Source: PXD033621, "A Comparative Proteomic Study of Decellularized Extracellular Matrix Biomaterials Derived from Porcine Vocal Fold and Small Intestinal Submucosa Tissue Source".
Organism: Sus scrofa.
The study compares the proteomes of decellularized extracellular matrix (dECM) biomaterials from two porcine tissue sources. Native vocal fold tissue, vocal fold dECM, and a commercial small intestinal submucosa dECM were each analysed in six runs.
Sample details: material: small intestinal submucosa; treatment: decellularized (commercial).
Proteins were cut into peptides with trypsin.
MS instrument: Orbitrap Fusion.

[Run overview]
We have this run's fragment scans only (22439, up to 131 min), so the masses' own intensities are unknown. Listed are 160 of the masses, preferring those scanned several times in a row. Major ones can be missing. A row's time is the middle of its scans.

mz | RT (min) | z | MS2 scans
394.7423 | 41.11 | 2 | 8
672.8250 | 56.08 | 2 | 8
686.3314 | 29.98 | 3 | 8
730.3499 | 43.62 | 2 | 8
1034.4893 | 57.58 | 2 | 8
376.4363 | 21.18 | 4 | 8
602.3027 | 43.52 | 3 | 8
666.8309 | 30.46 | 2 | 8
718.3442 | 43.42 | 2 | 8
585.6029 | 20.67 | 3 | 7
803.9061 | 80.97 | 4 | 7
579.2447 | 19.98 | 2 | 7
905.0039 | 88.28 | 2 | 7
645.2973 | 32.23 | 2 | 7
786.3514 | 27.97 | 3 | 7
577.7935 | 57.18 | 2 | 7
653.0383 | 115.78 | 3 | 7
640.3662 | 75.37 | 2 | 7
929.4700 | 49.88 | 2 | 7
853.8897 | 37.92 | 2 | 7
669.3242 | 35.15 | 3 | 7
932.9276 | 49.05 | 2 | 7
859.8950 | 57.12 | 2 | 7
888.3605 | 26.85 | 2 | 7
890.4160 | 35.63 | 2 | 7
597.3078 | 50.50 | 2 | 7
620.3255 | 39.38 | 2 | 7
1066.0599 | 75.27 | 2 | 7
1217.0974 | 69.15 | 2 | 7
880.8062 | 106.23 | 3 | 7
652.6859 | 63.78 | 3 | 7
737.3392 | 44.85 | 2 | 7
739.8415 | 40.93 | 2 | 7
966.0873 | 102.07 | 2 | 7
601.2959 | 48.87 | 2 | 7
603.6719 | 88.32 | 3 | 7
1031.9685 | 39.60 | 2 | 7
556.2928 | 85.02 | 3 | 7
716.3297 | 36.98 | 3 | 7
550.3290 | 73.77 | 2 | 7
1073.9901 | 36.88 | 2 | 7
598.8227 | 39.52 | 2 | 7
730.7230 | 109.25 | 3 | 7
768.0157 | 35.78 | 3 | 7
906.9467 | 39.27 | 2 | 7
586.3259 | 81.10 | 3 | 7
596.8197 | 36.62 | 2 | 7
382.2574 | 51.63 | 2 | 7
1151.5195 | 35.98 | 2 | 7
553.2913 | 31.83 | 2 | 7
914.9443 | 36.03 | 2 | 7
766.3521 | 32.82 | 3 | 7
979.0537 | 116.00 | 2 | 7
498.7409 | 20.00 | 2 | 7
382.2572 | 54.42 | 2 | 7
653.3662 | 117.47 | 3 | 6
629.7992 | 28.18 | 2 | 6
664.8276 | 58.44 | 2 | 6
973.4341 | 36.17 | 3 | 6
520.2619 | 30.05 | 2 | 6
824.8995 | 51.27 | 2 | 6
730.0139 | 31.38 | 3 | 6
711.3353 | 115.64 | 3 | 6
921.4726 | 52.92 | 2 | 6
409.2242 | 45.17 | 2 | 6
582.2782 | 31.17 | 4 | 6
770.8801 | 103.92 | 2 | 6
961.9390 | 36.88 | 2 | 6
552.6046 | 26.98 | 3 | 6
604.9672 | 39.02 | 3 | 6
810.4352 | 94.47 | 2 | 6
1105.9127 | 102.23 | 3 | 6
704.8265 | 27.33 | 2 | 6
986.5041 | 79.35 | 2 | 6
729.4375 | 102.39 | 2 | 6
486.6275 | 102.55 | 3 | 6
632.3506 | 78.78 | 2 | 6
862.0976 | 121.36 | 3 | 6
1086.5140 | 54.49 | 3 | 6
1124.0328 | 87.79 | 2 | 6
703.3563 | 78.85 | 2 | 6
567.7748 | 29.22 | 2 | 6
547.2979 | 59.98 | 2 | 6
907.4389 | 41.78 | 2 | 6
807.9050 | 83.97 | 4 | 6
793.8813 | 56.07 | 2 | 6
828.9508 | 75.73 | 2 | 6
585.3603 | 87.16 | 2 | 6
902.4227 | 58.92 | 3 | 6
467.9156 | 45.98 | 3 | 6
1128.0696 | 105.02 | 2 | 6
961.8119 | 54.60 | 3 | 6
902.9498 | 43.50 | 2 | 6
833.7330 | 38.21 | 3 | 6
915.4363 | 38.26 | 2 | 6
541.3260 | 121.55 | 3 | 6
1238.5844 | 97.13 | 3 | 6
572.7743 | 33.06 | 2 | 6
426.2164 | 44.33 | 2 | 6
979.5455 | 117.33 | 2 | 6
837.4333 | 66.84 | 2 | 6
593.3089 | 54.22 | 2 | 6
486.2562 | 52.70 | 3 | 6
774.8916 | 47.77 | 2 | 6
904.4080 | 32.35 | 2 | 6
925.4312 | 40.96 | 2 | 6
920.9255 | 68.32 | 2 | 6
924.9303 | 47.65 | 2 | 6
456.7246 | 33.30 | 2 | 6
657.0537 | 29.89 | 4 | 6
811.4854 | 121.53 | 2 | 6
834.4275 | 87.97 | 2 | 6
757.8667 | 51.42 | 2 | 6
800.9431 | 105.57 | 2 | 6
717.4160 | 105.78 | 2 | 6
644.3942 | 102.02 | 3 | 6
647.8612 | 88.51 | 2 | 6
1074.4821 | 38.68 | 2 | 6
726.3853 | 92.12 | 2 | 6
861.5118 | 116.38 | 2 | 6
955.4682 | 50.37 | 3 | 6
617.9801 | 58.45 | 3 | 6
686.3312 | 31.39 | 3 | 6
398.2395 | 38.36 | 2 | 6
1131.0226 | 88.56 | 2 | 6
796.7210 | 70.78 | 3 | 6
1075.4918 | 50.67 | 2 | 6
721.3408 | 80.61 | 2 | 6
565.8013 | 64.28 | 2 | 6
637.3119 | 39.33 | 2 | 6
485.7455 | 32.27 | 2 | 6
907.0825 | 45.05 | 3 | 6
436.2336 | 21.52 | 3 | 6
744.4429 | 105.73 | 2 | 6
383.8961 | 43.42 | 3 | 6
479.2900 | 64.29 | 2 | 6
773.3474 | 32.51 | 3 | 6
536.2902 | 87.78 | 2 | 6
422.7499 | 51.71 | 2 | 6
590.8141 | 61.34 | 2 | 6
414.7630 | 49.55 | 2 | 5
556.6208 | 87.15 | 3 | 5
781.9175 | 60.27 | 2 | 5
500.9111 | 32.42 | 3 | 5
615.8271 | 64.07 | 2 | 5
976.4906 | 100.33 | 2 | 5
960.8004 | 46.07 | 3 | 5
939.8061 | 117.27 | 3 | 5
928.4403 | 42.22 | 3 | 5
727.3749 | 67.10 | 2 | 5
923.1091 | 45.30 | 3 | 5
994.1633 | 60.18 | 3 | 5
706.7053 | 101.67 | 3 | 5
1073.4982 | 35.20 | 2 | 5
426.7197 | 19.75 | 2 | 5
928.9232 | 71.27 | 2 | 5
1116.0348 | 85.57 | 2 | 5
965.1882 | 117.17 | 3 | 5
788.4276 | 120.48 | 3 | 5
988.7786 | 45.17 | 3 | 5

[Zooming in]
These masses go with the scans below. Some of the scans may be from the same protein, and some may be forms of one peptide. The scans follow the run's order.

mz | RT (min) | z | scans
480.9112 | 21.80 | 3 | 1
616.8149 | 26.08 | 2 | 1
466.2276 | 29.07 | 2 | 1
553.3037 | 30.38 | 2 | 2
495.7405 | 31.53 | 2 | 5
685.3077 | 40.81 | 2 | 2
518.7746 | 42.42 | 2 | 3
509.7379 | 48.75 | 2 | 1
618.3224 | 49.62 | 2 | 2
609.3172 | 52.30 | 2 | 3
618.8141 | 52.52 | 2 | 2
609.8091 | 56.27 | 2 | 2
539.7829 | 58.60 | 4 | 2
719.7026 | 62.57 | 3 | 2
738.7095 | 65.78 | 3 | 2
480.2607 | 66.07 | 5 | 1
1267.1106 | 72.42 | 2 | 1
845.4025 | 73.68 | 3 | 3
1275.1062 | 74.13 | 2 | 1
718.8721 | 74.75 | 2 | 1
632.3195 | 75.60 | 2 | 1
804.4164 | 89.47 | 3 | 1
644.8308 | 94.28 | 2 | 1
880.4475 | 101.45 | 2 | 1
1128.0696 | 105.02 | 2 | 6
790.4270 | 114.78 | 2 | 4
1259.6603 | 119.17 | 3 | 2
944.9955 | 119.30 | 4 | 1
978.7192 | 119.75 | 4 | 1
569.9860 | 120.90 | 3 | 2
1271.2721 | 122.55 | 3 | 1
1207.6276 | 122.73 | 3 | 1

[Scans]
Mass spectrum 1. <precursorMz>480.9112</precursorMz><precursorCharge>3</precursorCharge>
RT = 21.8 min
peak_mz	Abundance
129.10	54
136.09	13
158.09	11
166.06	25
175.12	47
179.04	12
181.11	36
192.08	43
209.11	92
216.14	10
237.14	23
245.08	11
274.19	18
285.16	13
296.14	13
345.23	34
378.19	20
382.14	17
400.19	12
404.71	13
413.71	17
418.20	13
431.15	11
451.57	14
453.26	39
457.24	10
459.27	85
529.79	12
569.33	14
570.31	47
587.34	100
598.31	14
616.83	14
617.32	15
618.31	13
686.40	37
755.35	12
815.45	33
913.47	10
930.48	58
Marked peaks: 175.12 is y1 +R; 274.19 is y2 +V; 345.23 is y3 +A; 459.27 is y4 +N; 587.34 is y5 +Q; 686.40 is y6 +V; 815.45 is y7 +E; 930.48 is y8 +D; 529.79 is y9²⁺ +K; 616.83 is y11²⁺ +SS; 457.24 is y12³⁺ +H; 209.11 is b2 +AH; 296.14 is b3 +S; 755.35 is b7; 158.09 is y1-NH3; 570.31 is y5-NH3; 181.11 is a2; 216.14 is int SK; 245.08 is int DE; 285.16 is int NAV; 418.20 is int SSKD; 617.32 is y11²⁺ 13C
First choice: AHSSKDEVQNAVR
Estimated confidence: confident
Source protein: Collagen alpha-3(VI) chain (COL6A3, A0A8D0XST9)

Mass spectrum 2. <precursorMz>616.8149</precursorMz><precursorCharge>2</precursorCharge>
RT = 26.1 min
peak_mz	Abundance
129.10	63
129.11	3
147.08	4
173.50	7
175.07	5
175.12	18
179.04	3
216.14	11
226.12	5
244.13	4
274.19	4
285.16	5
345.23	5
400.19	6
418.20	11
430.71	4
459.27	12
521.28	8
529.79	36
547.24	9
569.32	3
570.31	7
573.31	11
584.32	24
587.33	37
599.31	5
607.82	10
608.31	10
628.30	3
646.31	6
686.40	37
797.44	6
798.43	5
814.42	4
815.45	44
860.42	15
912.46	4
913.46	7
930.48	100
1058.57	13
Compared with scan 1, this peptide measures about 208.10 Da lighter. The peaks in common include that scan's y2, y3, y4, y5, y6, y7, y8 and y9²⁺. Shifted by that mass: that scan's b7 to 547.24 (b5 here).
Marked peaks: 175.12 is y1 +R; 274.19 is y2 +V; 345.23 is y3 +A; 459.27 is y4 +N; 587.33 is y5 +Q; 686.40 is y6 +V; 815.45 is y7 +E; 930.48 is y8 +D; 1058.57 is y9 +K; 529.79 is y9²⁺; 573.31 is y10²⁺ +S; 175.07 is b2 +SS; 418.20 is b4 +KD; 547.24 is b5 +E; 646.31 is b6 +V; 570.31 is y5-NH3; 797.44 is y7-H2O; 912.46 is y8-H2O; 913.46 is y8-NH3; 521.28 is y9-NH3²⁺; 285.16 is b3-H2O; 400.19 is b4-H2O; 628.30 is b6-H2O; 147.08 is a2; 607.82 is p-H2O²⁺; 608.31 is p-NH3²⁺; 216.14 is int SK; 244.13 is int KD; 129.11 is imm(R)
First choice: SSKDEVQNAVR
Estimated confidence: confident
Source protein: Collagen alpha-3(VI) chain (COL6A3, A0A8D0XST9)

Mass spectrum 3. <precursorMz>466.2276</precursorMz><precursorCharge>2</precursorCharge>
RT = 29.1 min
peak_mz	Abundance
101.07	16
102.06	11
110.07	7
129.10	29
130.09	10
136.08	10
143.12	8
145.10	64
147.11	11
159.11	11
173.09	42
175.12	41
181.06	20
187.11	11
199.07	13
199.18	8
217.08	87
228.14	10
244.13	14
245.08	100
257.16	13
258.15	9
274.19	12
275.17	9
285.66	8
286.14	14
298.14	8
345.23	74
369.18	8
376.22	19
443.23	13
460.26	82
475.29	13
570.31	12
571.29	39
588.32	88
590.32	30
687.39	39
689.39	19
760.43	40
Compared with scan 2, the neutral mass is about 301.17 Da lighter. Recurring here: scan 2's y1, y2 and y3.
Marked peaks: 175.12 is y1 +R; 274.19 is y2 +V; 345.23 is y3 +A; 460.26 is y4 +N(deam); 588.32 is y5 +Q; 687.39 is y6 +V; 245.08 is b2 +DE; 257.16 is y2-NH3; 443.23 is y4-NH3; 571.29 is y5-NH3; 217.08 is a2; 228.14 is int VQ; 286.14 is int N(deam)AV; 101.07 is imm(Q); 102.06 is imm(E)
First choice: DEVQN(deam)AVR
Estimated confidence: confident
Source protein: Collagen alpha-3(VI) chain (COL6A3, A0A8D0XST9)

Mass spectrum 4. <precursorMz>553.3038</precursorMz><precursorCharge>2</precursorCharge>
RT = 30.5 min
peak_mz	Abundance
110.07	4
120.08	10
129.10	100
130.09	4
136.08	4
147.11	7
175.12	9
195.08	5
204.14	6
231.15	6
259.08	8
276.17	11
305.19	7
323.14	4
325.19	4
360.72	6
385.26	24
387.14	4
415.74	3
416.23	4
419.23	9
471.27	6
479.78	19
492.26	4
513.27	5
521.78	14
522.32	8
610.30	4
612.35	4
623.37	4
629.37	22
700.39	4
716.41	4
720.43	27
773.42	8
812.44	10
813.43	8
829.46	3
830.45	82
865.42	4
Marked peaks: 147.11 is y1 +K; 204.14 is y2 +G; 305.19 is y3 +T; 419.23 is y4 +N; 629.37 is y6 +PL; 716.41 is y7 +S; 773.42 is y8 +G; 830.45 is y9 +G; 479.78 is y10²⁺ +K; 276.17 is b2 +FK; 129.10 is y1-H2O; 130.09 is y1-NH3; 612.35 is y6-NH3; 812.44 is y9-H2O; 471.27 is y10-NH3²⁺; 325.19 is int PLN; 120.08 is imm(F)
First choice: FKGGSPLNTGK
Estimated confidence: confident
Source protein: Collagen alpha-3(VI) chain (COL6A3, A0A8D0XST9)

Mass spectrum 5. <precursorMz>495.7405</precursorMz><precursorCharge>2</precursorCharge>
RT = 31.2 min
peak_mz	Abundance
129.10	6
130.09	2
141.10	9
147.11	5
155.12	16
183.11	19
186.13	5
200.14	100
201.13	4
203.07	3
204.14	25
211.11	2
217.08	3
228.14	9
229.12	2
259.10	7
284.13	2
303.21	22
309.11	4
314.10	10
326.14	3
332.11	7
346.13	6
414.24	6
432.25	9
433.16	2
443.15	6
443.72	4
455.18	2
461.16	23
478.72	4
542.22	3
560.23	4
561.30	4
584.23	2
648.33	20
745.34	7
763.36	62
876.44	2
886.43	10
Marked peaks: 147.11 is y1 +K; 204.14 is y2 +G; 303.21 is y3 +V; 432.25 is y4 +E; 561.30 is y5 +E; 648.33 is y6 +S; 763.36 is y7 +D; 876.44 is y8 +I; 228.14 is b2 +NI; 129.10 is y1-H2O; 130.09 is y1-NH3; 186.13 is y2-H2O; 414.24 is y4-H2O; 745.34 is y7-H2O; 211.11 is b2-NH3; 326.14 is b3-NH3; 542.22 is b5-NH3; 200.14 is a2; 201.13 is int ID-CO; 203.07 is int DS; 217.08 is int SE; 229.12 is int ID; 259.10 is int EE; 314.10 is int DSE-H2O; 332.11 is int DSE; 346.13 is int SEE; 461.16 is int DSEE
First choice: NIDSEEVGK
Estimated confidence: confident
Source protein: Collagen alpha-3(VI) chain (COL6A3, A0A8D0XST9)

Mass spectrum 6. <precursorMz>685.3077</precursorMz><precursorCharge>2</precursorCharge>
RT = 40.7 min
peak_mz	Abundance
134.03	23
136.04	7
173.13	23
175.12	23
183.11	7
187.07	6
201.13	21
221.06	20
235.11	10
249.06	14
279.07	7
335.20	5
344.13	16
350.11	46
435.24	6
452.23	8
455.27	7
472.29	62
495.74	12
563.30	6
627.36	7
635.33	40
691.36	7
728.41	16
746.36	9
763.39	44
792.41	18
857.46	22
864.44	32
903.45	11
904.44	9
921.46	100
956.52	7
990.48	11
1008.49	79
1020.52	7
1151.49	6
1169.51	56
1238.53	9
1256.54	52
Marked peaks: 175.12 is y1 +R; 472.29 is y4 +PTV; 635.33 is y5 +M(diox); 763.39 is y6 +Q; 864.44 is y7 +T; 921.46 is y8 +G; 1008.49 is y9 +S; 1169.51 is y10 +C(cm); 1256.54 is y11 +S; 201.13 is b2 +IS; 455.27 is y4-NH3; 746.36 is y6-NH3; 903.45 is y8-H2O; 904.44 is y8-NH3; 452.23 is y8-H2O²⁺; 990.48 is y9-H2O; 495.74 is y9-H2O²⁺; 1151.49 is y10-H2O; 1238.53 is y11-H2O; 183.11 is b2-H2O; 344.13 is b3-H2O; 173.13 is a2; 221.06 is int SC(cm)-CO; 249.06 is int SC(cm)
First choice: ISC(cm)SGTQM(diox)PTVR
Estimated confidence: probable
Source protein: Collagen alpha-3(VI) chain (COL6A3, A0A8D0XST9)

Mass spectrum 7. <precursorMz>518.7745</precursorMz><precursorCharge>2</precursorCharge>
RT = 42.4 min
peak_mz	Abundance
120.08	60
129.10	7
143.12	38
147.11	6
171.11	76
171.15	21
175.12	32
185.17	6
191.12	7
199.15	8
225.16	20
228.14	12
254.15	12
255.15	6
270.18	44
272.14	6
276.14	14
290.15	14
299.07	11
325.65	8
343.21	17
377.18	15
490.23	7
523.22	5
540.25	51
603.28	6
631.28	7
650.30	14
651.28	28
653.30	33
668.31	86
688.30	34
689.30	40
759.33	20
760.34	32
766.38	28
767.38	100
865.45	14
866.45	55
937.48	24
Marked peaks: 175.12 is y1 +R; 290.15 is y2 +D; 377.18 is y3 +S; 540.25 is y4 +Y; 668.31 is y5 +Q; 767.38 is y6 +V; 866.45 is y7 +V; 937.48 is y8 +A; 171.11 is b2 +VA; 270.18 is b3 +V; 272.14 is y2-H2O; 523.22 is y4-NH3; 650.30 is y5-H2O; 651.28 is y5-NH3; 325.65 is y5-H2O²⁺; 143.12 is a2; 171.15 is int VV-CO; 199.15 is int VV; 228.14 is int VQ
First choice: VAVVQYSDR
Estimated confidence: confident
Source protein: Collagen alpha-3(VI) chain (COL6A3, A0A8D0XST9)

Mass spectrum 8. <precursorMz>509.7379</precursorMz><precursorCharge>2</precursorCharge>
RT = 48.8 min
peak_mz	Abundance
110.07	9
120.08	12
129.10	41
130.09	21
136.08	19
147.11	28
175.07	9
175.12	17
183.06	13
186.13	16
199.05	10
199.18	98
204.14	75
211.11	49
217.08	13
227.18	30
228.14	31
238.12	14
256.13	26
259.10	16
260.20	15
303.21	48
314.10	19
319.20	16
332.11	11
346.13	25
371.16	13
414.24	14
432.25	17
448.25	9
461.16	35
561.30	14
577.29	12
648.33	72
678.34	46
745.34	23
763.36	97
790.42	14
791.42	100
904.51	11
Compared with scan 5, the neutral mass is about 27.99 Da heavier. Shared peaks include that scan's y1, y2, y3, y4, y5, y6 and y7. Shifted by that mass: that scan's b2 to 256.13.
Marked peaks: 147.11 is y1 +K; 204.14 is y2 +G; 303.21 is y3 +V; 432.25 is y4 +E; 561.30 is y5 +E; 648.33 is y6 +S; 763.36 is y7 +D; 256.13 is b2 +(fo)-NI; 371.16 is b3 +D; 129.10 is y1-H2O; 130.09 is y1-NH3; 186.13 is y2-H2O; 414.24 is y4-H2O; 745.34 is y7-H2O; 238.12 is b2-H2O; 228.14 is a2; 217.08 is int SE; 259.10 is int EE; 314.10 is int DSE-H2O; 332.11 is int DSE; 346.13 is int SEE; 461.16 is int DSEE
First choice: (fo)-NIDSEEVGK
Estimated confidence: probable
Source protein: Collagen alpha-3(VI) chain (COL6A3, A0A8D0XST9)

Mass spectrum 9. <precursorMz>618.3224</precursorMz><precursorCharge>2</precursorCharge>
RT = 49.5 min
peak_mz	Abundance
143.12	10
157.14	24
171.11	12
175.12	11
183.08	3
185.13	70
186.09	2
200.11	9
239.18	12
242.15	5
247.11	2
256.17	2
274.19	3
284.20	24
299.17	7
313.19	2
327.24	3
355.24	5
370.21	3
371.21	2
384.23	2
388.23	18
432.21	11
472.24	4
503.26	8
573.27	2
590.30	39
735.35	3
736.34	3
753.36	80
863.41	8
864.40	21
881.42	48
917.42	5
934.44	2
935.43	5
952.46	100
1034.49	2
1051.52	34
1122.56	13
Marked peaks: 175.12 is y1 +R; 274.19 is y2 +V; 388.23 is y3 +N; 503.26 is y4 +D; 590.30 is y5 +S; 753.36 is y6 +Y; 881.42 is y7 +Q; 952.46 is y8 +A; 1051.52 is y9 +V; 1122.56 is y10 +A; 185.13 is b2 +IA; 284.20 is b3 +V; 355.24 is b4 +A; 371.21 is y3-NH3; 573.27 is y5-NH3; 735.35 is y6-H2O; 736.34 is y6-NH3; 863.41 is y7-H2O; 864.40 is y7-NH3; 432.21 is y7-H2O²⁺; 934.44 is y8-H2O; 935.43 is y8-NH3; 1034.49 is y9-NH3; 157.14 is a2; 327.24 is a4; 143.12 is int AV-CO; 171.11 is int AV; 200.11 is int AQ; 242.15 is int AVA; 299.17 is int VAQ; 370.21 is int AVAQ
First choice: IAVAQYSDNVR
Estimated confidence: confident
Source protein: Collagen alpha-3(VI) chain (COL6A3, A0A8D0XST9)

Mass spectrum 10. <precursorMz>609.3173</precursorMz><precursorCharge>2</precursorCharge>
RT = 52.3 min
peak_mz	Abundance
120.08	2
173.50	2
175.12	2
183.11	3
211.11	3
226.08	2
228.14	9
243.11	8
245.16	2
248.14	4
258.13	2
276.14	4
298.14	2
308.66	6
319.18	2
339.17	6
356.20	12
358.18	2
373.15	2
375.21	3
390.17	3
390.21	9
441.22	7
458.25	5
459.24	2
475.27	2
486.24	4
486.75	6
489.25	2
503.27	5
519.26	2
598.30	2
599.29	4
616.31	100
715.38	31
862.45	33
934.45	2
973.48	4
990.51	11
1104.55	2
Marked peaks: 175.12 is y1 +R; 319.18 is y3 +GS; 390.21 is y4 +A; 519.26 is y5 +E; 616.31 is y6 +P; 308.66 is y6²⁺; 715.38 is y7 +V; 862.45 is y8 +F; 990.51 is y9 +Q; 1104.55 is y10 +N; 228.14 is b2 +LN; 356.20 is b3 +Q; 503.27 is b4 +F; 598.30 is y6-H2O; 599.29 is y6-NH3; 973.48 is y9-NH3; 486.75 is y9-H2O²⁺; 211.11 is b2-NH3; 339.17 is b3-NH3; 486.24 is b4-NH3; 475.27 is a4; 243.11 is int NQ; 248.14 is int QF-CO; 276.14 is int QF; 298.14 is int PEA; 375.21 is int QFV; 489.25 is int NQFV; 120.08 is imm(F)
First choice: LNQFVPEAGSR
Estimated confidence: confident
Source protein: Collagen alpha-3(VI) chain (COL6A3, A0A8D0XST9)

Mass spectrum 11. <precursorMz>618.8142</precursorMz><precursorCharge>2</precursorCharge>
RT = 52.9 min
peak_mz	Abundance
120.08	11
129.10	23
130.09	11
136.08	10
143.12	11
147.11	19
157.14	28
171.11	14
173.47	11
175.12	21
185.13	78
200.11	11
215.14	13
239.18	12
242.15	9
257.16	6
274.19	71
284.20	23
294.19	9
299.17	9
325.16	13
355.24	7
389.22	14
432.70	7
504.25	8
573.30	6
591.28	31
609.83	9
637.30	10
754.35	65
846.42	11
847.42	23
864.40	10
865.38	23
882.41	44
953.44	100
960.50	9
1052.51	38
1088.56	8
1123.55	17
Compared with scan 9, the neutral mass is about 0.98 Da heavier. The peaks in common include that scan's b2, b3, b4, y1 and y2. Shifted by that mass: scan 9's y3 to 389.22, y4 to 504.25, y5 to 591.28, y6 to 754.35, y7 to 882.41.
Marked peaks: 175.12 is y1 +R; 274.19 is y2 +V; 389.22 is y3 +N(deam); 504.25 is y4 +D; 591.28 is y5 +S; 754.35 is y6 +Y; 882.41 is y7 +Q; 953.44 is y8 +A; 1052.51 is y9 +V; 1123.55 is y10 +A; 185.13 is b2 +IA; 284.20 is b3 +V; 355.24 is b4 +A; 257.16 is y2-NH3; 864.40 is y7-H2O; 865.38 is y7-NH3; 432.70 is y7-H2O²⁺; 157.14 is a2; 143.12 is int AV-CO; 171.11 is int AV; 200.11 is int AQ; 242.15 is int AVA; 299.17 is int VAQ; 136.08 is imm(Y)
First choice: IAVAQYSDN(deam)VR
Estimated confidence: confident
Source protein: Collagen alpha-3(VI) chain (COL6A3, A0A8D0XST9)

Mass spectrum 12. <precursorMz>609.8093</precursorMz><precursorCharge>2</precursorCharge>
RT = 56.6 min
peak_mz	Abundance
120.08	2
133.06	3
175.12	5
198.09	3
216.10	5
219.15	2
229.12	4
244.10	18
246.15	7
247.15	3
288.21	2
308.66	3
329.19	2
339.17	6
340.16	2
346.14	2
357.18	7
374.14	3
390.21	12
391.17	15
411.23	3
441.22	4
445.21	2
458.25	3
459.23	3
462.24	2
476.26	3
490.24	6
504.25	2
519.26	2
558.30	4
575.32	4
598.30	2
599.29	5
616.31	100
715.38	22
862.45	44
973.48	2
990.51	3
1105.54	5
Against scan 10, the neutral mass is about 0.98 Da heavier. Shared peaks include that scan's y1, y4, y5, y6, y6²⁺, y7, y8 and y9. Moved by the same mass: scan 10's b2 to 229.12, b3 to 357.18, b4 to 504.25, y10 to 1105.54.
Marked peaks: 175.12 is y1 +R; 390.21 is y4 +AGS; 519.26 is y5 +E; 616.31 is y6 +P; 308.66 is y6²⁺; 715.38 is y7 +V; 862.45 is y8 +F; 990.51 is y9 +Q; 1105.54 is y10 +N(deam); 229.12 is b2 +LN(deam); 357.18 is b3 +Q; 504.25 is b4 +F; 598.30 is y6-H2O; 599.29 is y6-NH3; 973.48 is y9-NH3; 339.17 is b3-H2O; 340.16 is b3-NH3; 329.19 is a3; 476.26 is a4; 198.09 is int AGS-H2O; 216.10 is int AGS; 219.15 is int FV-CO; 244.10 is int N(deam)Q; 247.15 is int FV; 391.17 is int N(deam)QF; 490.24 is int N(deam)QFV; 120.08 is imm(F)
First choice: LN(deam)QFVPEAGSR
Estimated confidence: confident
Source protein: Collagen alpha-3(VI) chain (COL6A3, A0A8D0XST9)

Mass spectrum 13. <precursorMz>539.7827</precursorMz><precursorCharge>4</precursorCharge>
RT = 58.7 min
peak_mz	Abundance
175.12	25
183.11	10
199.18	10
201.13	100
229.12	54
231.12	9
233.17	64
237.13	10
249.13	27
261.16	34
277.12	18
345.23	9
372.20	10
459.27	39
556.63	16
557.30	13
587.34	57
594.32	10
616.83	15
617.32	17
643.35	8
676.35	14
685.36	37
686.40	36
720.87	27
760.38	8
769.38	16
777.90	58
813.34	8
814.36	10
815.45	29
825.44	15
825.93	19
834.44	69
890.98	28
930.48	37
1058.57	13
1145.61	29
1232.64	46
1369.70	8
Against scan 1, the neutral mass is about 715.39 Da heavier. Shared peaks include scan 1's y1, y3, y4, y5, y6, y7, y8 and y11²⁺.
Marked peaks: 175.12 is y1 +R; 345.23 is y3 +AV; 459.27 is y4 +N; 587.34 is y5 +Q; 686.40 is y6 +V; 815.45 is y7 +E; 930.48 is y8 +D; 1058.57 is y9 +K; 1145.61 is y10 +S; 1232.64 is y11 +S; 616.83 is y11²⁺; 1369.70 is y12 +H; 685.36 is y12²⁺; 720.87 is y13²⁺ +A; 777.90 is y14²⁺ +N; 834.44 is y15²⁺ +L; 556.63 is y15³⁺; 890.98 is y16²⁺ +L; 594.32 is y16³⁺; 643.35 is y17³⁺ +F; 229.12 is b2 +VE; 676.35 is y12-H2O²⁺; 769.38 is y14-NH3²⁺; 825.44 is y15-H2O²⁺; 825.93 is y15-NH3²⁺; 201.13 is a2; 233.17 is int FL-CO; 249.13 is int EF-CO; 261.16 is int FL; 277.12 is int EF; 617.32 is y11²⁺ 13C
First choice: VEFLLNAHSSKDEVQNAVR
Estimated confidence: confident
Source protein: Collagen alpha-3(VI) chain (COL6A3, A0A8D0XST9)

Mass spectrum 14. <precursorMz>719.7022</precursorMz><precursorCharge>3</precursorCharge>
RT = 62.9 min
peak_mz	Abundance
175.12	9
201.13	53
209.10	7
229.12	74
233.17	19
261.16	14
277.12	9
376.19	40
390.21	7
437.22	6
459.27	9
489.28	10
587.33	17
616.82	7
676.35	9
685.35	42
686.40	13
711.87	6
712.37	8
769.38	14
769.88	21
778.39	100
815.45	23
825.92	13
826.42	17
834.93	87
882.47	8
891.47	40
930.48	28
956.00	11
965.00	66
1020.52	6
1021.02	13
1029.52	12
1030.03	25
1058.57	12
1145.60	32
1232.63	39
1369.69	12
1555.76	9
Relative to scan 13, the neutral mass is about 0.98 Da heavier. The peaks in common include scan 13's y7, y8, y9, y10, y11, y11²⁺, y12 and y12²⁺. Moved by the same mass, divided by the ion's charge: scan 13's y14²⁺ to 778.39, y15²⁺ to 834.93, y16²⁺ to 891.47.
Marked peaks: 175.12 is y1 +R; 459.27 is y4 +NAV; 587.33 is y5 +Q; 686.40 is y6 +V; 815.45 is y7 +E; 930.48 is y8 +D; 1058.57 is y9 +K; 1145.60 is y10 +S; 1232.63 is y11 +S; 616.82 is y11²⁺; 1369.69 is y12 +H; 685.35 is y12²⁺; 1555.76 is y14 +N(deam)A; 778.39 is y14²⁺; 834.93 is y15²⁺ +L; 891.47 is y16²⁺ +L; 965.00 is y17²⁺ +F; 1029.52 is y18²⁺ +E; 229.12 is b2 +VE; 376.19 is b3 +F; 489.28 is b4 +L; 676.35 is y12-H2O²⁺; 711.87 is y13-H2O²⁺; 769.38 is y14-H2O²⁺; 769.88 is y14-NH3²⁺; 825.92 is y15-H2O²⁺; 826.42 is y15-NH3²⁺; 882.47 is y16-H2O²⁺; 956.00 is y17-H2O²⁺; 1020.52 is y18-H2O²⁺; 1021.02 is y18-NH3²⁺; 201.13 is a2; 209.10 is int AH; 233.17 is int FL-CO; 261.16 is int FL; 277.12 is int EF; 390.21 is int EFL; 437.22 is int LN(deam)AH; 712.37 is y13-H2O²⁺ 13C; 1030.03 is y18²⁺ 13C
First choice: VEFLLN(deam)AHSSKDEVQNAVR
Estimated confidence: probable
Source protein: Collagen alpha-3(VI) chain (COL6A3, A0A8D0XST9)

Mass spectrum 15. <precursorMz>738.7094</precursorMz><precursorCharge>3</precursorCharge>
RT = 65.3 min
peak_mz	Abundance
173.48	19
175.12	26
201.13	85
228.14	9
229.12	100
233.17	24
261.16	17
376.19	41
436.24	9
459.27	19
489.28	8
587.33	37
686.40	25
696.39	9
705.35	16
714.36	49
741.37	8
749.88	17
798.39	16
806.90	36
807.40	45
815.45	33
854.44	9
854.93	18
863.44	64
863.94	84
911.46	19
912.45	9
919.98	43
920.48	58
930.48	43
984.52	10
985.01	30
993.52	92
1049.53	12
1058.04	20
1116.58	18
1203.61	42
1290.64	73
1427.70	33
Compared with scan 13, this peptide measures about 58.00 Da heavier. Shared peaks include that scan's b2, y1, y4, y5, y6, y7 and y8. Shifted by that mass, divided by the ion's charge: scan 13's y9 to 1116.58, y10 to 1203.61, y11 to 1290.64, y12 to 1427.70, y12²⁺ to 714.36.
Marked peaks: 175.12 is y1 +R; 459.27 is y4 +NAV; 587.33 is y5 +Q; 686.40 is y6 +V; 815.45 is y7 +E; 930.48 is y8 +D; 1116.58 is y9 +K(cm); 1203.61 is y10 +S; 1290.64 is y11 +S; 1427.70 is y12 +H; 714.36 is y12²⁺; 749.88 is y13²⁺ +A; 806.90 is y14²⁺ +N; 863.44 is y15²⁺ +L; 919.98 is y16²⁺ +L; 993.52 is y17²⁺ +F; 1058.04 is y18²⁺ +E; 229.12 is b2 +VE; 376.19 is b3 +F; 489.28 is b4 +L; 705.35 is y12-H2O²⁺; 741.37 is y13-NH3²⁺; 798.39 is y14-NH3²⁺; 854.44 is y15-H2O²⁺; 854.93 is y15-NH3²⁺; 911.46 is y16-NH3²⁺; 984.52 is y17-H2O²⁺; 985.01 is y17-NH3²⁺; 1049.53 is y18-NH3²⁺; 201.13 is a2; 228.14 is int LN; 233.17 is int FL-CO; 261.16 is int FL; 436.24 is int LNAH; 807.40 is y14²⁺ 13C; 863.94 is y15²⁺ 13C; 920.48 is y16²⁺ 13C
First choice: VEFLLNAHSSK(cm)DEVQNAVR
Estimated confidence: likely
Source protein: Collagen alpha-3(VI) chain (COL6A3, A0A8D0XST9), if the peptide is right

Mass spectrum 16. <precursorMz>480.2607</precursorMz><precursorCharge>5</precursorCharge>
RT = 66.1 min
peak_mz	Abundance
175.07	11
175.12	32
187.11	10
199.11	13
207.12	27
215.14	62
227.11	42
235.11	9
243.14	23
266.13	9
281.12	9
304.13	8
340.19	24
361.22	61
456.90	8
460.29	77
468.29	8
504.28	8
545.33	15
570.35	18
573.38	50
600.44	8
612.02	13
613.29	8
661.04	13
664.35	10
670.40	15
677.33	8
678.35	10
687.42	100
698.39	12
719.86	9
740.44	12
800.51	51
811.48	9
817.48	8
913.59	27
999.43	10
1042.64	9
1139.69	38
Marked peaks: 175.12 is y1 +R; 361.22 is y2 +K(cm); 460.29 is y3 +V; 573.38 is y4 +L; 687.42 is y5 +N; 800.51 is y6 +L; 913.59 is y7 +I; 1042.64 is y8 +E; 1139.69 is y9 +P; 570.35 is y9²⁺; 817.48 is y13²⁺; 545.33 is y13³⁺; 612.02 is y15³⁺ +AE; 661.04 is y16³⁺ +F; 243.14 is b2 +IE; 678.35 is b12²⁺; 670.40 is y5-NH3; 740.44 is y12-NH3²⁺; 215.14 is a2; 175.07 is int SS; 199.11 is int PE-CO; 207.12 is int SF-CO; 227.11 is int PE; 235.11 is int SF; 266.13 is int HQ; 340.19 is int PEI; 468.29 is int KPEI
First choice: IESSFAEHQTKPEILNLVK(cm)R
Estimated confidence: likely
Source protein: Collagen alpha-3(VI) chain (COL6A3, A0A8D0XST9), if the peptide is right

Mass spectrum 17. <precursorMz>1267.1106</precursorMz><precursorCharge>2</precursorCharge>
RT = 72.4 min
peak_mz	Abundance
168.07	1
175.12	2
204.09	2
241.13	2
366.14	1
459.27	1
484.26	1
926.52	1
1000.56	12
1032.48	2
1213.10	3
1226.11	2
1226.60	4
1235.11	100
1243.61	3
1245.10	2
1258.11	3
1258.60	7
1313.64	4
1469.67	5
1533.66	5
Marked peaks: 175.12 is y1 +R; 459.27 is y4 +NAV; 1000.56 is y9; 484.26 is b4; 1533.66 is b12; 241.13 is b2-NH3; 1469.67 is b12-CH4SO; 1235.11 is p-CH4SO²⁺; 1258.11 is p-H2O²⁺; 1258.60 is p-NH3²⁺
First choice: TRPEFYLNSYM(ox)DQQSVVNAVR
Estimated confidence: possible
Source protein: Collagen alpha-3(VI) chain (COL6A3, A0A8D0XST9), if the peptide is right

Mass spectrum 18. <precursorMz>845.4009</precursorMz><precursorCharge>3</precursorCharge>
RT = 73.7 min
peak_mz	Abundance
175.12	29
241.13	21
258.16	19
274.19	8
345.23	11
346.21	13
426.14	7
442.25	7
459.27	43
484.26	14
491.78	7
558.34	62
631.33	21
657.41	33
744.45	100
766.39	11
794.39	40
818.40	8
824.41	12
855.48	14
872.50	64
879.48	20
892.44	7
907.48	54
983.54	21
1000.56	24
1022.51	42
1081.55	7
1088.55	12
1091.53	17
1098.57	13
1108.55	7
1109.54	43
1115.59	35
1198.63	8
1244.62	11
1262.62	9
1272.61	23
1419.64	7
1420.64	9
Marked peaks: 175.12 is y1 +R; 274.19 is y2 +V; 345.23 is y3 +A; 459.27 is y4 +N; 558.34 is y5 +V; 657.41 is y6 +V; 744.45 is y7 +S; 872.50 is y8 +Q; 1000.56 is y9 +Q; 1115.59 is y10 +D; 1262.62 is y11 +M(ox); 258.16 is b2 +TR; 484.26 is b4 +PE; 631.33 is b5 +F; 794.39 is b6 +Y; 907.48 is b7 +L; 1022.51 is b8 +N(deam); 1109.54 is b9 +S; 1272.61 is b10 +Y; 1419.64 is b11 +M(ox); 442.25 is y4-NH3; 855.48 is y8-NH3; 983.54 is y9-NH3; 491.78 is y9-H2O²⁺; 1098.57 is y10-NH3; 1198.63 is y11-CH4SO; 1244.62 is y11-H2O; 241.13 is b2-NH3; 1091.53 is b9-H2O; 879.48 is a7; 426.14 is int YM(ox)D; 1420.64 is b11 13C
First choice: TRPEFYLN(deam)SYM(ox)DQQSVVNAVR
Estimated confidence: confident
Source protein: Collagen alpha-3(VI) chain (COL6A3, A0A8D0XST9)

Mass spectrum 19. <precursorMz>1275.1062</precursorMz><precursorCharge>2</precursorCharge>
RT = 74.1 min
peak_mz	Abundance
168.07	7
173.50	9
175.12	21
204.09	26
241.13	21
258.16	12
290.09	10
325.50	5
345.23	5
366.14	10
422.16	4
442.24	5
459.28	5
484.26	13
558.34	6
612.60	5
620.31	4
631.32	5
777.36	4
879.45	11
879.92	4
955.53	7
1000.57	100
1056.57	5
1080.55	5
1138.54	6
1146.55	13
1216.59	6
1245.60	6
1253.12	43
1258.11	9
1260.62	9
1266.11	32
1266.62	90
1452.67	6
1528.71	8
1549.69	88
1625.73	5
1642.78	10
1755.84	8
Against scan 18, the neutral mass is about 15.02 Da heavier. The peaks in common include that scan's b2, b4, b5, y1, y3, y4, y5 and y9.
Marked peaks: 175.12 is y1 +R; 345.23 is y3 +AV; 459.28 is y4 +N; 558.34 is y5 +V; 1000.57 is y9; 1528.71 is y13; 1642.78 is y14 +N; 1755.84 is y15 +L; 1146.55 is y19²⁺; 258.16 is b2 +TR; 484.26 is b4 +PE; 631.32 is b5 +F; 1549.69 is b12; 1138.54 is b19²⁺; 442.24 is y4-NH3; 1260.62 is y11-H2O; 1625.73 is y14-NH3; 241.13 is b2-NH3; 777.36 is b6-NH3; 1266.11 is p-H2O²⁺; 1266.62 is p-NH3²⁺
First choice: TRPEFYLNSYM(diox)DQQSVVNAVR
Estimated confidence: probable
Source protein: Collagen alpha-3(VI) chain (COL6A3, A0A8D0XST9)

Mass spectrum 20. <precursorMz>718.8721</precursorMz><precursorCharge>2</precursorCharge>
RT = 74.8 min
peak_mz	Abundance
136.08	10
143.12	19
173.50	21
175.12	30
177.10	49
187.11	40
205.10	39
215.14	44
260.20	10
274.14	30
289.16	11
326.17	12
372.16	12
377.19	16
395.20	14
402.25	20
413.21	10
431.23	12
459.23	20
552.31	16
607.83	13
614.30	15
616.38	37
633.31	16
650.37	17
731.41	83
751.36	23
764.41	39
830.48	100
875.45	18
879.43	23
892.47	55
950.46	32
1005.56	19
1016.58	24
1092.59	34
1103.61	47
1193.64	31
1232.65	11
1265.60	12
Marked peaks: 175.12 is y1 +R; 289.16 is y2 +N; 402.25 is y3 +L; 616.38 is y5 +TI; 731.41 is y6 +D; 830.48 is y7 +V; 1016.58 is y8 +K(cm); 1103.61 is y9 +S; 552.31 is y9²⁺; 1232.65 is y10 +E; 205.10 is b2 +GF; 607.83 is y10-H2O²⁺; 177.10 is a2; 215.14 is int TI; 274.14 is int SK(cm)
First choice: GFESK(cm)VDTILNR
Estimated confidence: likely
Source protein: Collagen alpha-3(VI) chain (COL6A3, A0A8D0XST9), if the peptide is right

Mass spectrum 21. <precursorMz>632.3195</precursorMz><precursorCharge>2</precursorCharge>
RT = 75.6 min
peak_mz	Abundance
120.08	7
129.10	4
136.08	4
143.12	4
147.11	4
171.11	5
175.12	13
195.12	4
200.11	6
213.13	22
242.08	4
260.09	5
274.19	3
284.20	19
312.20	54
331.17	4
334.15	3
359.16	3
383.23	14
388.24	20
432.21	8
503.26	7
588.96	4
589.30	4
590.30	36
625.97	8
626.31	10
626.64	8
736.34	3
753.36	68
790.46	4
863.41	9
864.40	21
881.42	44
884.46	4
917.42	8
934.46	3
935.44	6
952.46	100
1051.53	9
Against scan 9, this peptide measures about 27.99 Da heavier. Shared peaks include that scan's y2, y3, y4, y5, y6, y7, y8 and y9. Shifted by that mass: scan 9's b2 to 213.13, b3 to 312.20, b4 to 383.23.
Marked peaks: 175.12 is y1 +R; 274.19 is y2 +V; 388.24 is y3 +N; 503.26 is y4 +D; 590.30 is y5 +S; 753.36 is y6 +Y; 881.42 is y7 +Q; 952.46 is y8 +A; 1051.53 is y9 +V; 213.13 is b2 +(fo)-IA; 312.20 is b3 +V; 383.23 is b4 +A; 736.34 is y6-NH3; 863.41 is y7-H2O; 864.40 is y7-NH3; 432.21 is y7-H2O²⁺; 935.44 is y8-NH3; 195.12 is b2-H2O; 284.20 is a3; 143.12 is int AV-CO; 171.11 is int AV; 200.11 is int AQ; 136.08 is imm(Y)
First choice: (fo)-IAVAQYSDNVR
Estimated confidence: probable
Source protein: Collagen alpha-3(VI) chain (COL6A3, A0A8D0XST9)

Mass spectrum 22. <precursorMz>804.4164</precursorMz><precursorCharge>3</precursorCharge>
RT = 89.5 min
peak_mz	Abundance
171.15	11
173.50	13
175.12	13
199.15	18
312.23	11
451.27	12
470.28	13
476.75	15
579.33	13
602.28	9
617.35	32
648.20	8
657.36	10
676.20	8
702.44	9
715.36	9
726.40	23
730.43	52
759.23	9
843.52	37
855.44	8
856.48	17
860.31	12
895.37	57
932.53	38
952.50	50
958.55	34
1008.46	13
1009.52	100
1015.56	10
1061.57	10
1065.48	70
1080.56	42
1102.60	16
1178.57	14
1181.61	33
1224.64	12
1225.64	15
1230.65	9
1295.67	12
Marked peaks: 175.12 is y1 +R; 451.27 is y3 +YI; 579.33 is y4 +Q; 726.40 is y5 +F; 855.44 is y6 +E; 952.50 is y7 +P; 476.75 is y7²⁺; 1009.52 is y8 +G; 1080.56 is y9 +A; 1181.61 is y10 +T; 470.28 is b4; 617.35 is b5 +F; 730.43 is b6 +L; 843.52 is b7 +I; 958.55 is b8 +D; 1102.60 is b10 +GS; 1230.65 is b11 +Q; 1061.57 is y19-H2O²⁺; 657.36 is b12-H2O²⁺; 702.44 is a6; 171.15 is int VV-CO; 199.15 is int VV
First choice: RDVVFLIDGSQTAGPEFQYIR
Estimated confidence: confident
Source protein: Collagen alpha-3(VI) chain (COL6A3, A0A8D0XST9)

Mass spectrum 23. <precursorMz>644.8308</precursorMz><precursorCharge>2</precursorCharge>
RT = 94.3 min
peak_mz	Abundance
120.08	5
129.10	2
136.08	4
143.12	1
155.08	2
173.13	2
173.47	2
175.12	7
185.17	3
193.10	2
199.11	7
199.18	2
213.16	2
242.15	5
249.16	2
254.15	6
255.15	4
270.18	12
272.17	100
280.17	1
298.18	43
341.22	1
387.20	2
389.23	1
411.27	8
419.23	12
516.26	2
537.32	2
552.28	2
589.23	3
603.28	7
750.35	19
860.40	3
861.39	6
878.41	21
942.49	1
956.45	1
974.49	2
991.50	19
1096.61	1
Marked peaks: 175.12 is y1 +R; 272.17 is y2 +P; 387.20 is y3 +D; 603.28 is y5 +SE; 750.35 is y6 +F; 878.41 is y7 +Q; 991.50 is y8 +I; 199.11 is b2 +(fo)-VA; 298.18 is b3 +V; 411.27 is b4 +I; 255.15 is y2-NH3; 860.40 is y7-H2O; 861.39 is y7-NH3; 280.17 is b3-H2O; 270.18 is a3; 185.17 is int VI-CO; 213.16 is int VI; 242.15 is int IQ; 341.22 is int VIQ; 120.08 is imm(F)
First choice: (fo)-VAVIQFSEDPR
Estimated confidence: probable
Source protein: Collagen alpha-3(VI) chain (COL6A3, A0A8D0XST9)

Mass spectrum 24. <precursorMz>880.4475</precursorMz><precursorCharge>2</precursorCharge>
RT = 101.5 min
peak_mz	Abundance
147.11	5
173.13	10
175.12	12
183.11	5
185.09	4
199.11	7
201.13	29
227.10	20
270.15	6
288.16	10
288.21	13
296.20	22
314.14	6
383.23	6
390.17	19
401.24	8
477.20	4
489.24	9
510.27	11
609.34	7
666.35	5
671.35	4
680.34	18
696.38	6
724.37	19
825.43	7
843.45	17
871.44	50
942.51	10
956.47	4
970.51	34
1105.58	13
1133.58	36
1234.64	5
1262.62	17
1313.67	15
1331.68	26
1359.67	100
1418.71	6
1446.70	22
Marked peaks: 175.12 is y1 +R; 510.27 is y4 +STF; 609.34 is y5 +V; 724.37 is y6 +S(fo); 871.44 is y7 +F; 970.51 is y8 +V; 1133.58 is y9 +Y; 1262.62 is y10 +E; 1359.67 is y11 +P; 680.34 is y11²⁺; 1446.70 is y12 +S; 201.13 is b2 +IS; 401.24 is b4 +LS; 183.11 is b2-H2O; 296.20 is b3-H2O; 383.23 is b4-H2O; 173.13 is a2; 185.09 is int SP; 199.11 is int PE-CO; 227.10 is int PE; 270.15 is int SLS-H2O; 288.16 is int SLS; 314.14 is int SPE; 390.17 is int PEY; 477.20 is int SPEY; 489.24 is int PEYV
First choice: ISLSPEYVFS(fo)VSTFR
Estimated confidence: probable
Source protein: Collagen alpha-3(VI) chain (COL6A3, A0A8D0XST9)

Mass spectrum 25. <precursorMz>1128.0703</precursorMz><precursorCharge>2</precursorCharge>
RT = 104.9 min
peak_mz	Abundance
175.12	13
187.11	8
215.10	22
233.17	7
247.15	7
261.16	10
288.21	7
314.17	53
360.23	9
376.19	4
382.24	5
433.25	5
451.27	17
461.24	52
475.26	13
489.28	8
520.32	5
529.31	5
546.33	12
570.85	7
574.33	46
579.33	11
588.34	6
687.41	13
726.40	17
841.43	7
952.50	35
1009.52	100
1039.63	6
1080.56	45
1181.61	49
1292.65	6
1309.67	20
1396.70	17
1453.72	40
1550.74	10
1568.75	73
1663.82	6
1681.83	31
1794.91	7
Relative to scan 22, this peptide measures about 156.10 Da lighter. The peaks in common include scan 22's y1, y3, y4, y5, y7, y8, y9 and y10. Moved by the same mass: that scan's b4 to 314.17 (b3 here), b5 to 461.24 (b4 here), b6 to 574.33 (b5 here), b7 to 687.41 (b6 here).
Marked peaks: 175.12 is y1 +R; 288.21 is y2 +I; 451.27 is y3 +Y; 579.33 is y4 +Q; 726.40 is y5 +F; 952.50 is y7 +PE; 1009.52 is y8 +G; 1080.56 is y9 +A; 1181.61 is y10 +T; 1309.67 is y11 +Q; 1396.70 is y12 +S; 1453.72 is y13 +G; 1568.75 is y14 +D; 1681.83 is y15 +I; 841.43 is y15²⁺; 1794.91 is y16 +L; 215.10 is b2 +DV; 314.17 is b3 +V; 461.24 is b4 +F; 574.33 is b5 +L; 687.41 is b6 +I; 1292.65 is y11-NH3; 1550.74 is y14-H2O; 1663.82 is y15-H2O; 187.11 is a2; 433.25 is a4; 546.33 is a5; 233.17 is int FL-CO; 247.15 is int VF; 261.16 is int FL; 360.23 is int VFL; 489.28 is int FLID
First choice: DVVFLIDGSQTAGPEFQYIR
Estimated confidence: confident
Source protein: Collagen alpha-3(VI) chain (COL6A3, A0A8D0XST9)

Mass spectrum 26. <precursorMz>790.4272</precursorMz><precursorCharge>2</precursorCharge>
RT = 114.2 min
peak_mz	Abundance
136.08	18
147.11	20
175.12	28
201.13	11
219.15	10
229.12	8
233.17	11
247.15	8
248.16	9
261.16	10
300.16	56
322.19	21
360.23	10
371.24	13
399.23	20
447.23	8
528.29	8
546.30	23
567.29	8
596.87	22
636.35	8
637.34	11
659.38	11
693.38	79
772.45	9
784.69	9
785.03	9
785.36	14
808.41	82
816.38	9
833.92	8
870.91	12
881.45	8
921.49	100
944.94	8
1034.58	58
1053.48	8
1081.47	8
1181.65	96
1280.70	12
Marked peaks: 175.12 is y1 +R; 322.19 is y2 +F; 636.35 is y5 +SIN; 693.38 is y6 +G; 808.41 is y7 +D; 921.49 is y8 +L; 1034.58 is y9 +L; 1181.65 is y10 +F; 300.16 is b3 +ADI; 399.23 is b4 +V; 546.30 is b5 +F; 659.38 is b6 +L; 528.29 is b5-H2O; 201.13 is int SI; 219.15 is int VF-CO; 229.12 is int DI; 233.17 is int FL-CO; 247.15 is int VF; 261.16 is int FL; 360.23 is int IVF
First choice: ADIVFLLDGSINFR
Estimated confidence: confident
Source protein: Collagen alpha-3(VI) chain (COL6A3, A0A8D0XST9)

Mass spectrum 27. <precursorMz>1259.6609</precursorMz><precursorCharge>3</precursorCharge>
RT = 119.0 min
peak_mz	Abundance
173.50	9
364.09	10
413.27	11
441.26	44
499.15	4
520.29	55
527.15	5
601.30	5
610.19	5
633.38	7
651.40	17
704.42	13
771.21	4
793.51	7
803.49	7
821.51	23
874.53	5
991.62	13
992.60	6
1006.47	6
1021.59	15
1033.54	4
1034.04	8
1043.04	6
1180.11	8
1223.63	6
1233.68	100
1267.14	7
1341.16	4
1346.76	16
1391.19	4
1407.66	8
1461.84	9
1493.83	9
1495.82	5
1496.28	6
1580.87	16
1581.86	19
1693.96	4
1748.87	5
Marked peaks: -
First choice: unassigned

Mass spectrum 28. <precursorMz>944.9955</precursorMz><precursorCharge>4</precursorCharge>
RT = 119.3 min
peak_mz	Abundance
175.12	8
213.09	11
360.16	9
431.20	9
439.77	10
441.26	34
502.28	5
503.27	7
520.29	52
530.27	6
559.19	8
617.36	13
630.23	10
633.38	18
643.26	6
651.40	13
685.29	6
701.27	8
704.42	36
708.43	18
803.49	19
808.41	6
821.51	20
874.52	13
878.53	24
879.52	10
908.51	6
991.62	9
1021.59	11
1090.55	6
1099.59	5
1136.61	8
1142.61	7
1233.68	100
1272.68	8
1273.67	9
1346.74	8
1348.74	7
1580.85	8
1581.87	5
Marked peaks: 175.12 is y1 +R; 520.29 is y4 +PTF; 633.38 is y5 +I; 704.42 is y6 +A; 803.49 is y7 +V; 874.52 is y8 +A; 1021.59 is y9 +F; 1136.61 is y10 +D; 1233.68 is y11 +P; 1346.74 is y12 +I; 1580.85 is y14 +SF; 441.26 is b5; 651.40 is b7 +PI; 708.43 is b8 +G; 821.51 is b9 +I; 878.53 is b10 +G; 439.77 is b10²⁺; 991.62 is b11 +I; 617.36 is b14²⁺ +GNA; 1348.74 is b15 +D; 1142.61 is b23²⁺; 1272.68 is b25²⁺ +FI; 502.28 is y4-H2O; 503.27 is y4-NH3; 1090.55 is b22-NH3²⁺; 213.09 is int PD; 360.16 is int PDF; 431.20 is int PDFA; 530.27 is int PDFAV
First choice: RGGAVPIGIGIGNADITEM(diox)QTISFIPDFAVAIPTFR
Estimated confidence: likely
Source protein: Collagen alpha-3(VI) chain (COL6A3, A0A8D0XST9), if the peptide is right

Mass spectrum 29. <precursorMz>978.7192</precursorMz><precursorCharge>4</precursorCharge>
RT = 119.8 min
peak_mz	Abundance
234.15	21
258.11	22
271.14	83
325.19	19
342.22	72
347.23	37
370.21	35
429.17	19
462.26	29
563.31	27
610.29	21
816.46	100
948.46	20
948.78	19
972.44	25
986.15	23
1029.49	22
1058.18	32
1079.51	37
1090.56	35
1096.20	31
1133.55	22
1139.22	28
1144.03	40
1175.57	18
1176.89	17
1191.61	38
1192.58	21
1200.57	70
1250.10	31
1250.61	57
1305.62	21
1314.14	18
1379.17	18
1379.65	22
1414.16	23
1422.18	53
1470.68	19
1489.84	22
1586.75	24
Marked peaks: 234.15 is y2 +SK; 347.23 is y3 +I; 462.26 is y4 +D; 563.31 is y5 +T; 816.46 is y8 +PGV; 1090.56 is y10 +LC(cm); 1191.61 is y11 +T; 972.44 is y17²⁺; 1079.51 is y19²⁺ +TL; 1144.03 is y20²⁺ +E; 1200.57 is y21²⁺ +L; 1250.10 is y22²⁺ +V; 1314.14 is y23²⁺ +Q; 1422.18 is y25²⁺ +SE; 948.46 is y25³⁺; 986.15 is y26³⁺ +L; 1586.75 is y28²⁺ +SE; 1058.18 is y28³⁺; 271.14 is b3 +VGN; 370.21 is b4 +V; 1305.62 is y23-NH3²⁺; 610.29 is b6-NH3; 342.22 is a4; 258.11 is int QE; 1250.61 is y22²⁺ 13C
First choice: VGNVQELSELSEQVLETLHDAM(ox)H(ox)ETLC(cm)PGVTDISK
Estimated confidence: unlikely
Not ruled out: VGNVQELSELSEQVLETLH(ox)DAM(ox)HETLC(cm)PGVTDISK - unlikely
Same sequence; the site is what is uncertain.
Source protein: Collagen alpha-3(VI) chain (COL6A3, A0A8D0XST9), if the peptide is right

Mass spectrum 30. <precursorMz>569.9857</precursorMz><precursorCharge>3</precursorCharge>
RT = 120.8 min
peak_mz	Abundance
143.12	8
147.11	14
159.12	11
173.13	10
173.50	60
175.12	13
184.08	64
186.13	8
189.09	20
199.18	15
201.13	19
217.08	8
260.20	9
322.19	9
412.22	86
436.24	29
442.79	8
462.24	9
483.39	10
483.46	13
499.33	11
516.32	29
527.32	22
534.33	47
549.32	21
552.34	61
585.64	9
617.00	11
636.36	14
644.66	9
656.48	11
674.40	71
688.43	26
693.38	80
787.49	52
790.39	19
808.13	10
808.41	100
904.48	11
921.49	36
Relative to scan 26, this peptide measures about 128.10 Da heavier. Shared peaks include that scan's y1, y2, y5, y6, y7 and y8. Moved by the same mass: scan 26's b4 to 527.32 (b5 here), b5 to 674.40 (b6 here), b6 to 787.49 (b7 here).
Marked peaks: 175.12 is y1 +R; 322.19 is y2 +F; 436.24 is y3 +N; 549.32 is y4 +I; 636.36 is y5 +S; 693.38 is y6 +G; 808.41 is y7 +D; 921.49 is y8 +L; 527.32 is b5; 674.40 is b6 +F; 787.49 is b7 +L; 790.39 is y7-H2O; 173.13 is int SI-CO; 201.13 is int SI; 462.24 is int SINF
First choice: KADIVFLLDGSINFR
Estimated confidence: confident
Source protein: Collagen alpha-3(VI) chain (COL6A3, A0A8D0XST9)

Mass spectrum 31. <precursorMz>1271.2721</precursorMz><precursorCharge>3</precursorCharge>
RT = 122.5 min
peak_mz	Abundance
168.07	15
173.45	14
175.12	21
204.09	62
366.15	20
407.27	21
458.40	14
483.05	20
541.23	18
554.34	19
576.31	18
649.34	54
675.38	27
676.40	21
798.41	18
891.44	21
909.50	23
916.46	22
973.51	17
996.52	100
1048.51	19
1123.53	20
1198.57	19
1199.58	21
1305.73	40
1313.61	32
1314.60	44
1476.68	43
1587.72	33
Marked peaks: 407.27 is y3 +FLK; 554.34 is y4 +F; 798.41 is y6 +DE; 996.52 is y8 +PT; 1198.57 is y10 +SD; 1313.61 is y11 +N(deam); 1476.68 is y12 +Y; 576.31 is b5; 675.38 is b6 +V; 891.44 is b8 +DT; 1587.72 is y13-NH3; 1199.58 is y21-H2O²⁺
First choice: FVSEIVDTVYEGGDSIQVGLVQYN(deam)SDPTDEFFLK
Estimated confidence: probable
Source protein: Collagen alpha-3(VI) chain (COL6A3, A0A8D0XST9)

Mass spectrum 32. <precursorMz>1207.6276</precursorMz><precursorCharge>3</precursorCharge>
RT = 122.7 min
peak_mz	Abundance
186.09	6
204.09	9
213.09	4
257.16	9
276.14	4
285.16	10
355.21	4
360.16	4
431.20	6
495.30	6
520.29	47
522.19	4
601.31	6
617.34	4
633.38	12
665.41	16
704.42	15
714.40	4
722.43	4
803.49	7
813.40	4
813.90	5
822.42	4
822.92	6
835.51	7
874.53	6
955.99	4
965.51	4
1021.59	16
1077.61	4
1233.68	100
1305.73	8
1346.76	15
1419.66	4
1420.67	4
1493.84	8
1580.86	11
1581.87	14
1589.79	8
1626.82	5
Marked peaks: -
First choice: not identified

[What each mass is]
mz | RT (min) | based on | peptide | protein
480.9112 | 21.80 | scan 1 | AHSSKDEVQNAVR | COL6A3
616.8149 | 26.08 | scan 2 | SSKDEVQNAVR | COL6A3
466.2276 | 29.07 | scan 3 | DEVQN(deam)AVR | COL6A3
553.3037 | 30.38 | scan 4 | FKGGSPLNTGK | COL6A3
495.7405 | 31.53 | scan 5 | NIDSEEVGK | COL6A3
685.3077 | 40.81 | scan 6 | ISC(cm)SGTQM(diox)PTVR | COL6A3
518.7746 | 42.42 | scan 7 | VAVVQYSDR | COL6A3
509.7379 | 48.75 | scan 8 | (fo)-NIDSEEVGK | COL6A3
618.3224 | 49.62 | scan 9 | IAVAQYSDNVR | COL6A3
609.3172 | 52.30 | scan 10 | LNQFVPEAGSR | COL6A3
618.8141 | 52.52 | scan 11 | IAVAQYSDN(deam)VR | COL6A3
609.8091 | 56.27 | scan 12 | LN(deam)QFVPEAGSR | COL6A3
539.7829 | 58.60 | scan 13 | VEFLLNAHSSKDEVQNAVR | COL6A3
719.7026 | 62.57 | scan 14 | VEFLLN(deam)AHSSKDEVQNAVR | COL6A3
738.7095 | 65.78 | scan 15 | VEFLLNAHSSK(cm)DEVQNAVR (uncertain) | COL6A3, if the peptide is right
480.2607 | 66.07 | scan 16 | IESSFAEHQTKPEILNLVK(cm)R (uncertain) | COL6A3, if the peptide is right
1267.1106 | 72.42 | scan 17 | TRPEFYLNSYM(ox)DQQSVVNAVR (uncertain) | COL6A3, if the peptide is right
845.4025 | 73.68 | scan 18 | TRPEFYLN(deam)SYM(ox)DQQSVVNAVR | COL6A3
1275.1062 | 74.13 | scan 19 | TRPEFYLNSYM(diox)DQQSVVNAVR | COL6A3
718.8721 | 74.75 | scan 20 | GFESK(cm)VDTILNR (uncertain) | COL6A3, if the peptide is right
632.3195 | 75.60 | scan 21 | (fo)-IAVAQYSDNVR | COL6A3
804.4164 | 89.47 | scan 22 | RDVVFLIDGSQTAGPEFQYIR | COL6A3
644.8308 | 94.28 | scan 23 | (fo)-VAVIQFSEDPR | COL6A3
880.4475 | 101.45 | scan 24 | ISLSPEYVFS(fo)VSTFR | COL6A3
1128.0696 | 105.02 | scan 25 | DVVFLIDGSQTAGPEFQYIR | COL6A3
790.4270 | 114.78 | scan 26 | ADIVFLLDGSINFR | COL6A3
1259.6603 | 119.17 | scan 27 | unassigned | -
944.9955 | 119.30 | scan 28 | RGGAVPIGIGIGNADITEM(diox)QTISFIPDFAVAIPTFR (uncertain) | COL6A3, if the peptide is right
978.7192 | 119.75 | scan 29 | VGNVQELSELSEQVLETLHDAM(ox)H(ox)ETLC(cm)PGVTDISK (only a guess) | COL6A3, if the peptide is right
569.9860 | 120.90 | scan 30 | KADIVFLLDGSINFR | COL6A3
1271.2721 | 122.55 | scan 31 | FVSEIVDTVYEGGDSIQVGLVQYN(deam)SDPTDEFFLK | COL6A3
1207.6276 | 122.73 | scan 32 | unassigned | -

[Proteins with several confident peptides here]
- Scans 1, 2, 3, 4, 5, 6, 7, 8, 9, 10, 11, 12, 13, 14, 18, 19, 21, 22, 23, 24, 25, 26, 30 and 31: 18 peptides of Collagen alpha-3(VI) chain (COL6A3, A0A8D0XST9). These scans cover residues 874-884, 1066-1095, 1231-1251, 1270-1299, 1380-1394, 1507-1517, 1636-1650, 1660-1693, 1727-1737, 1779-1787 and 1874-1885 of its 3191 residues. Scans 15, 16, 17, 20, 28 and 29 may belong here too.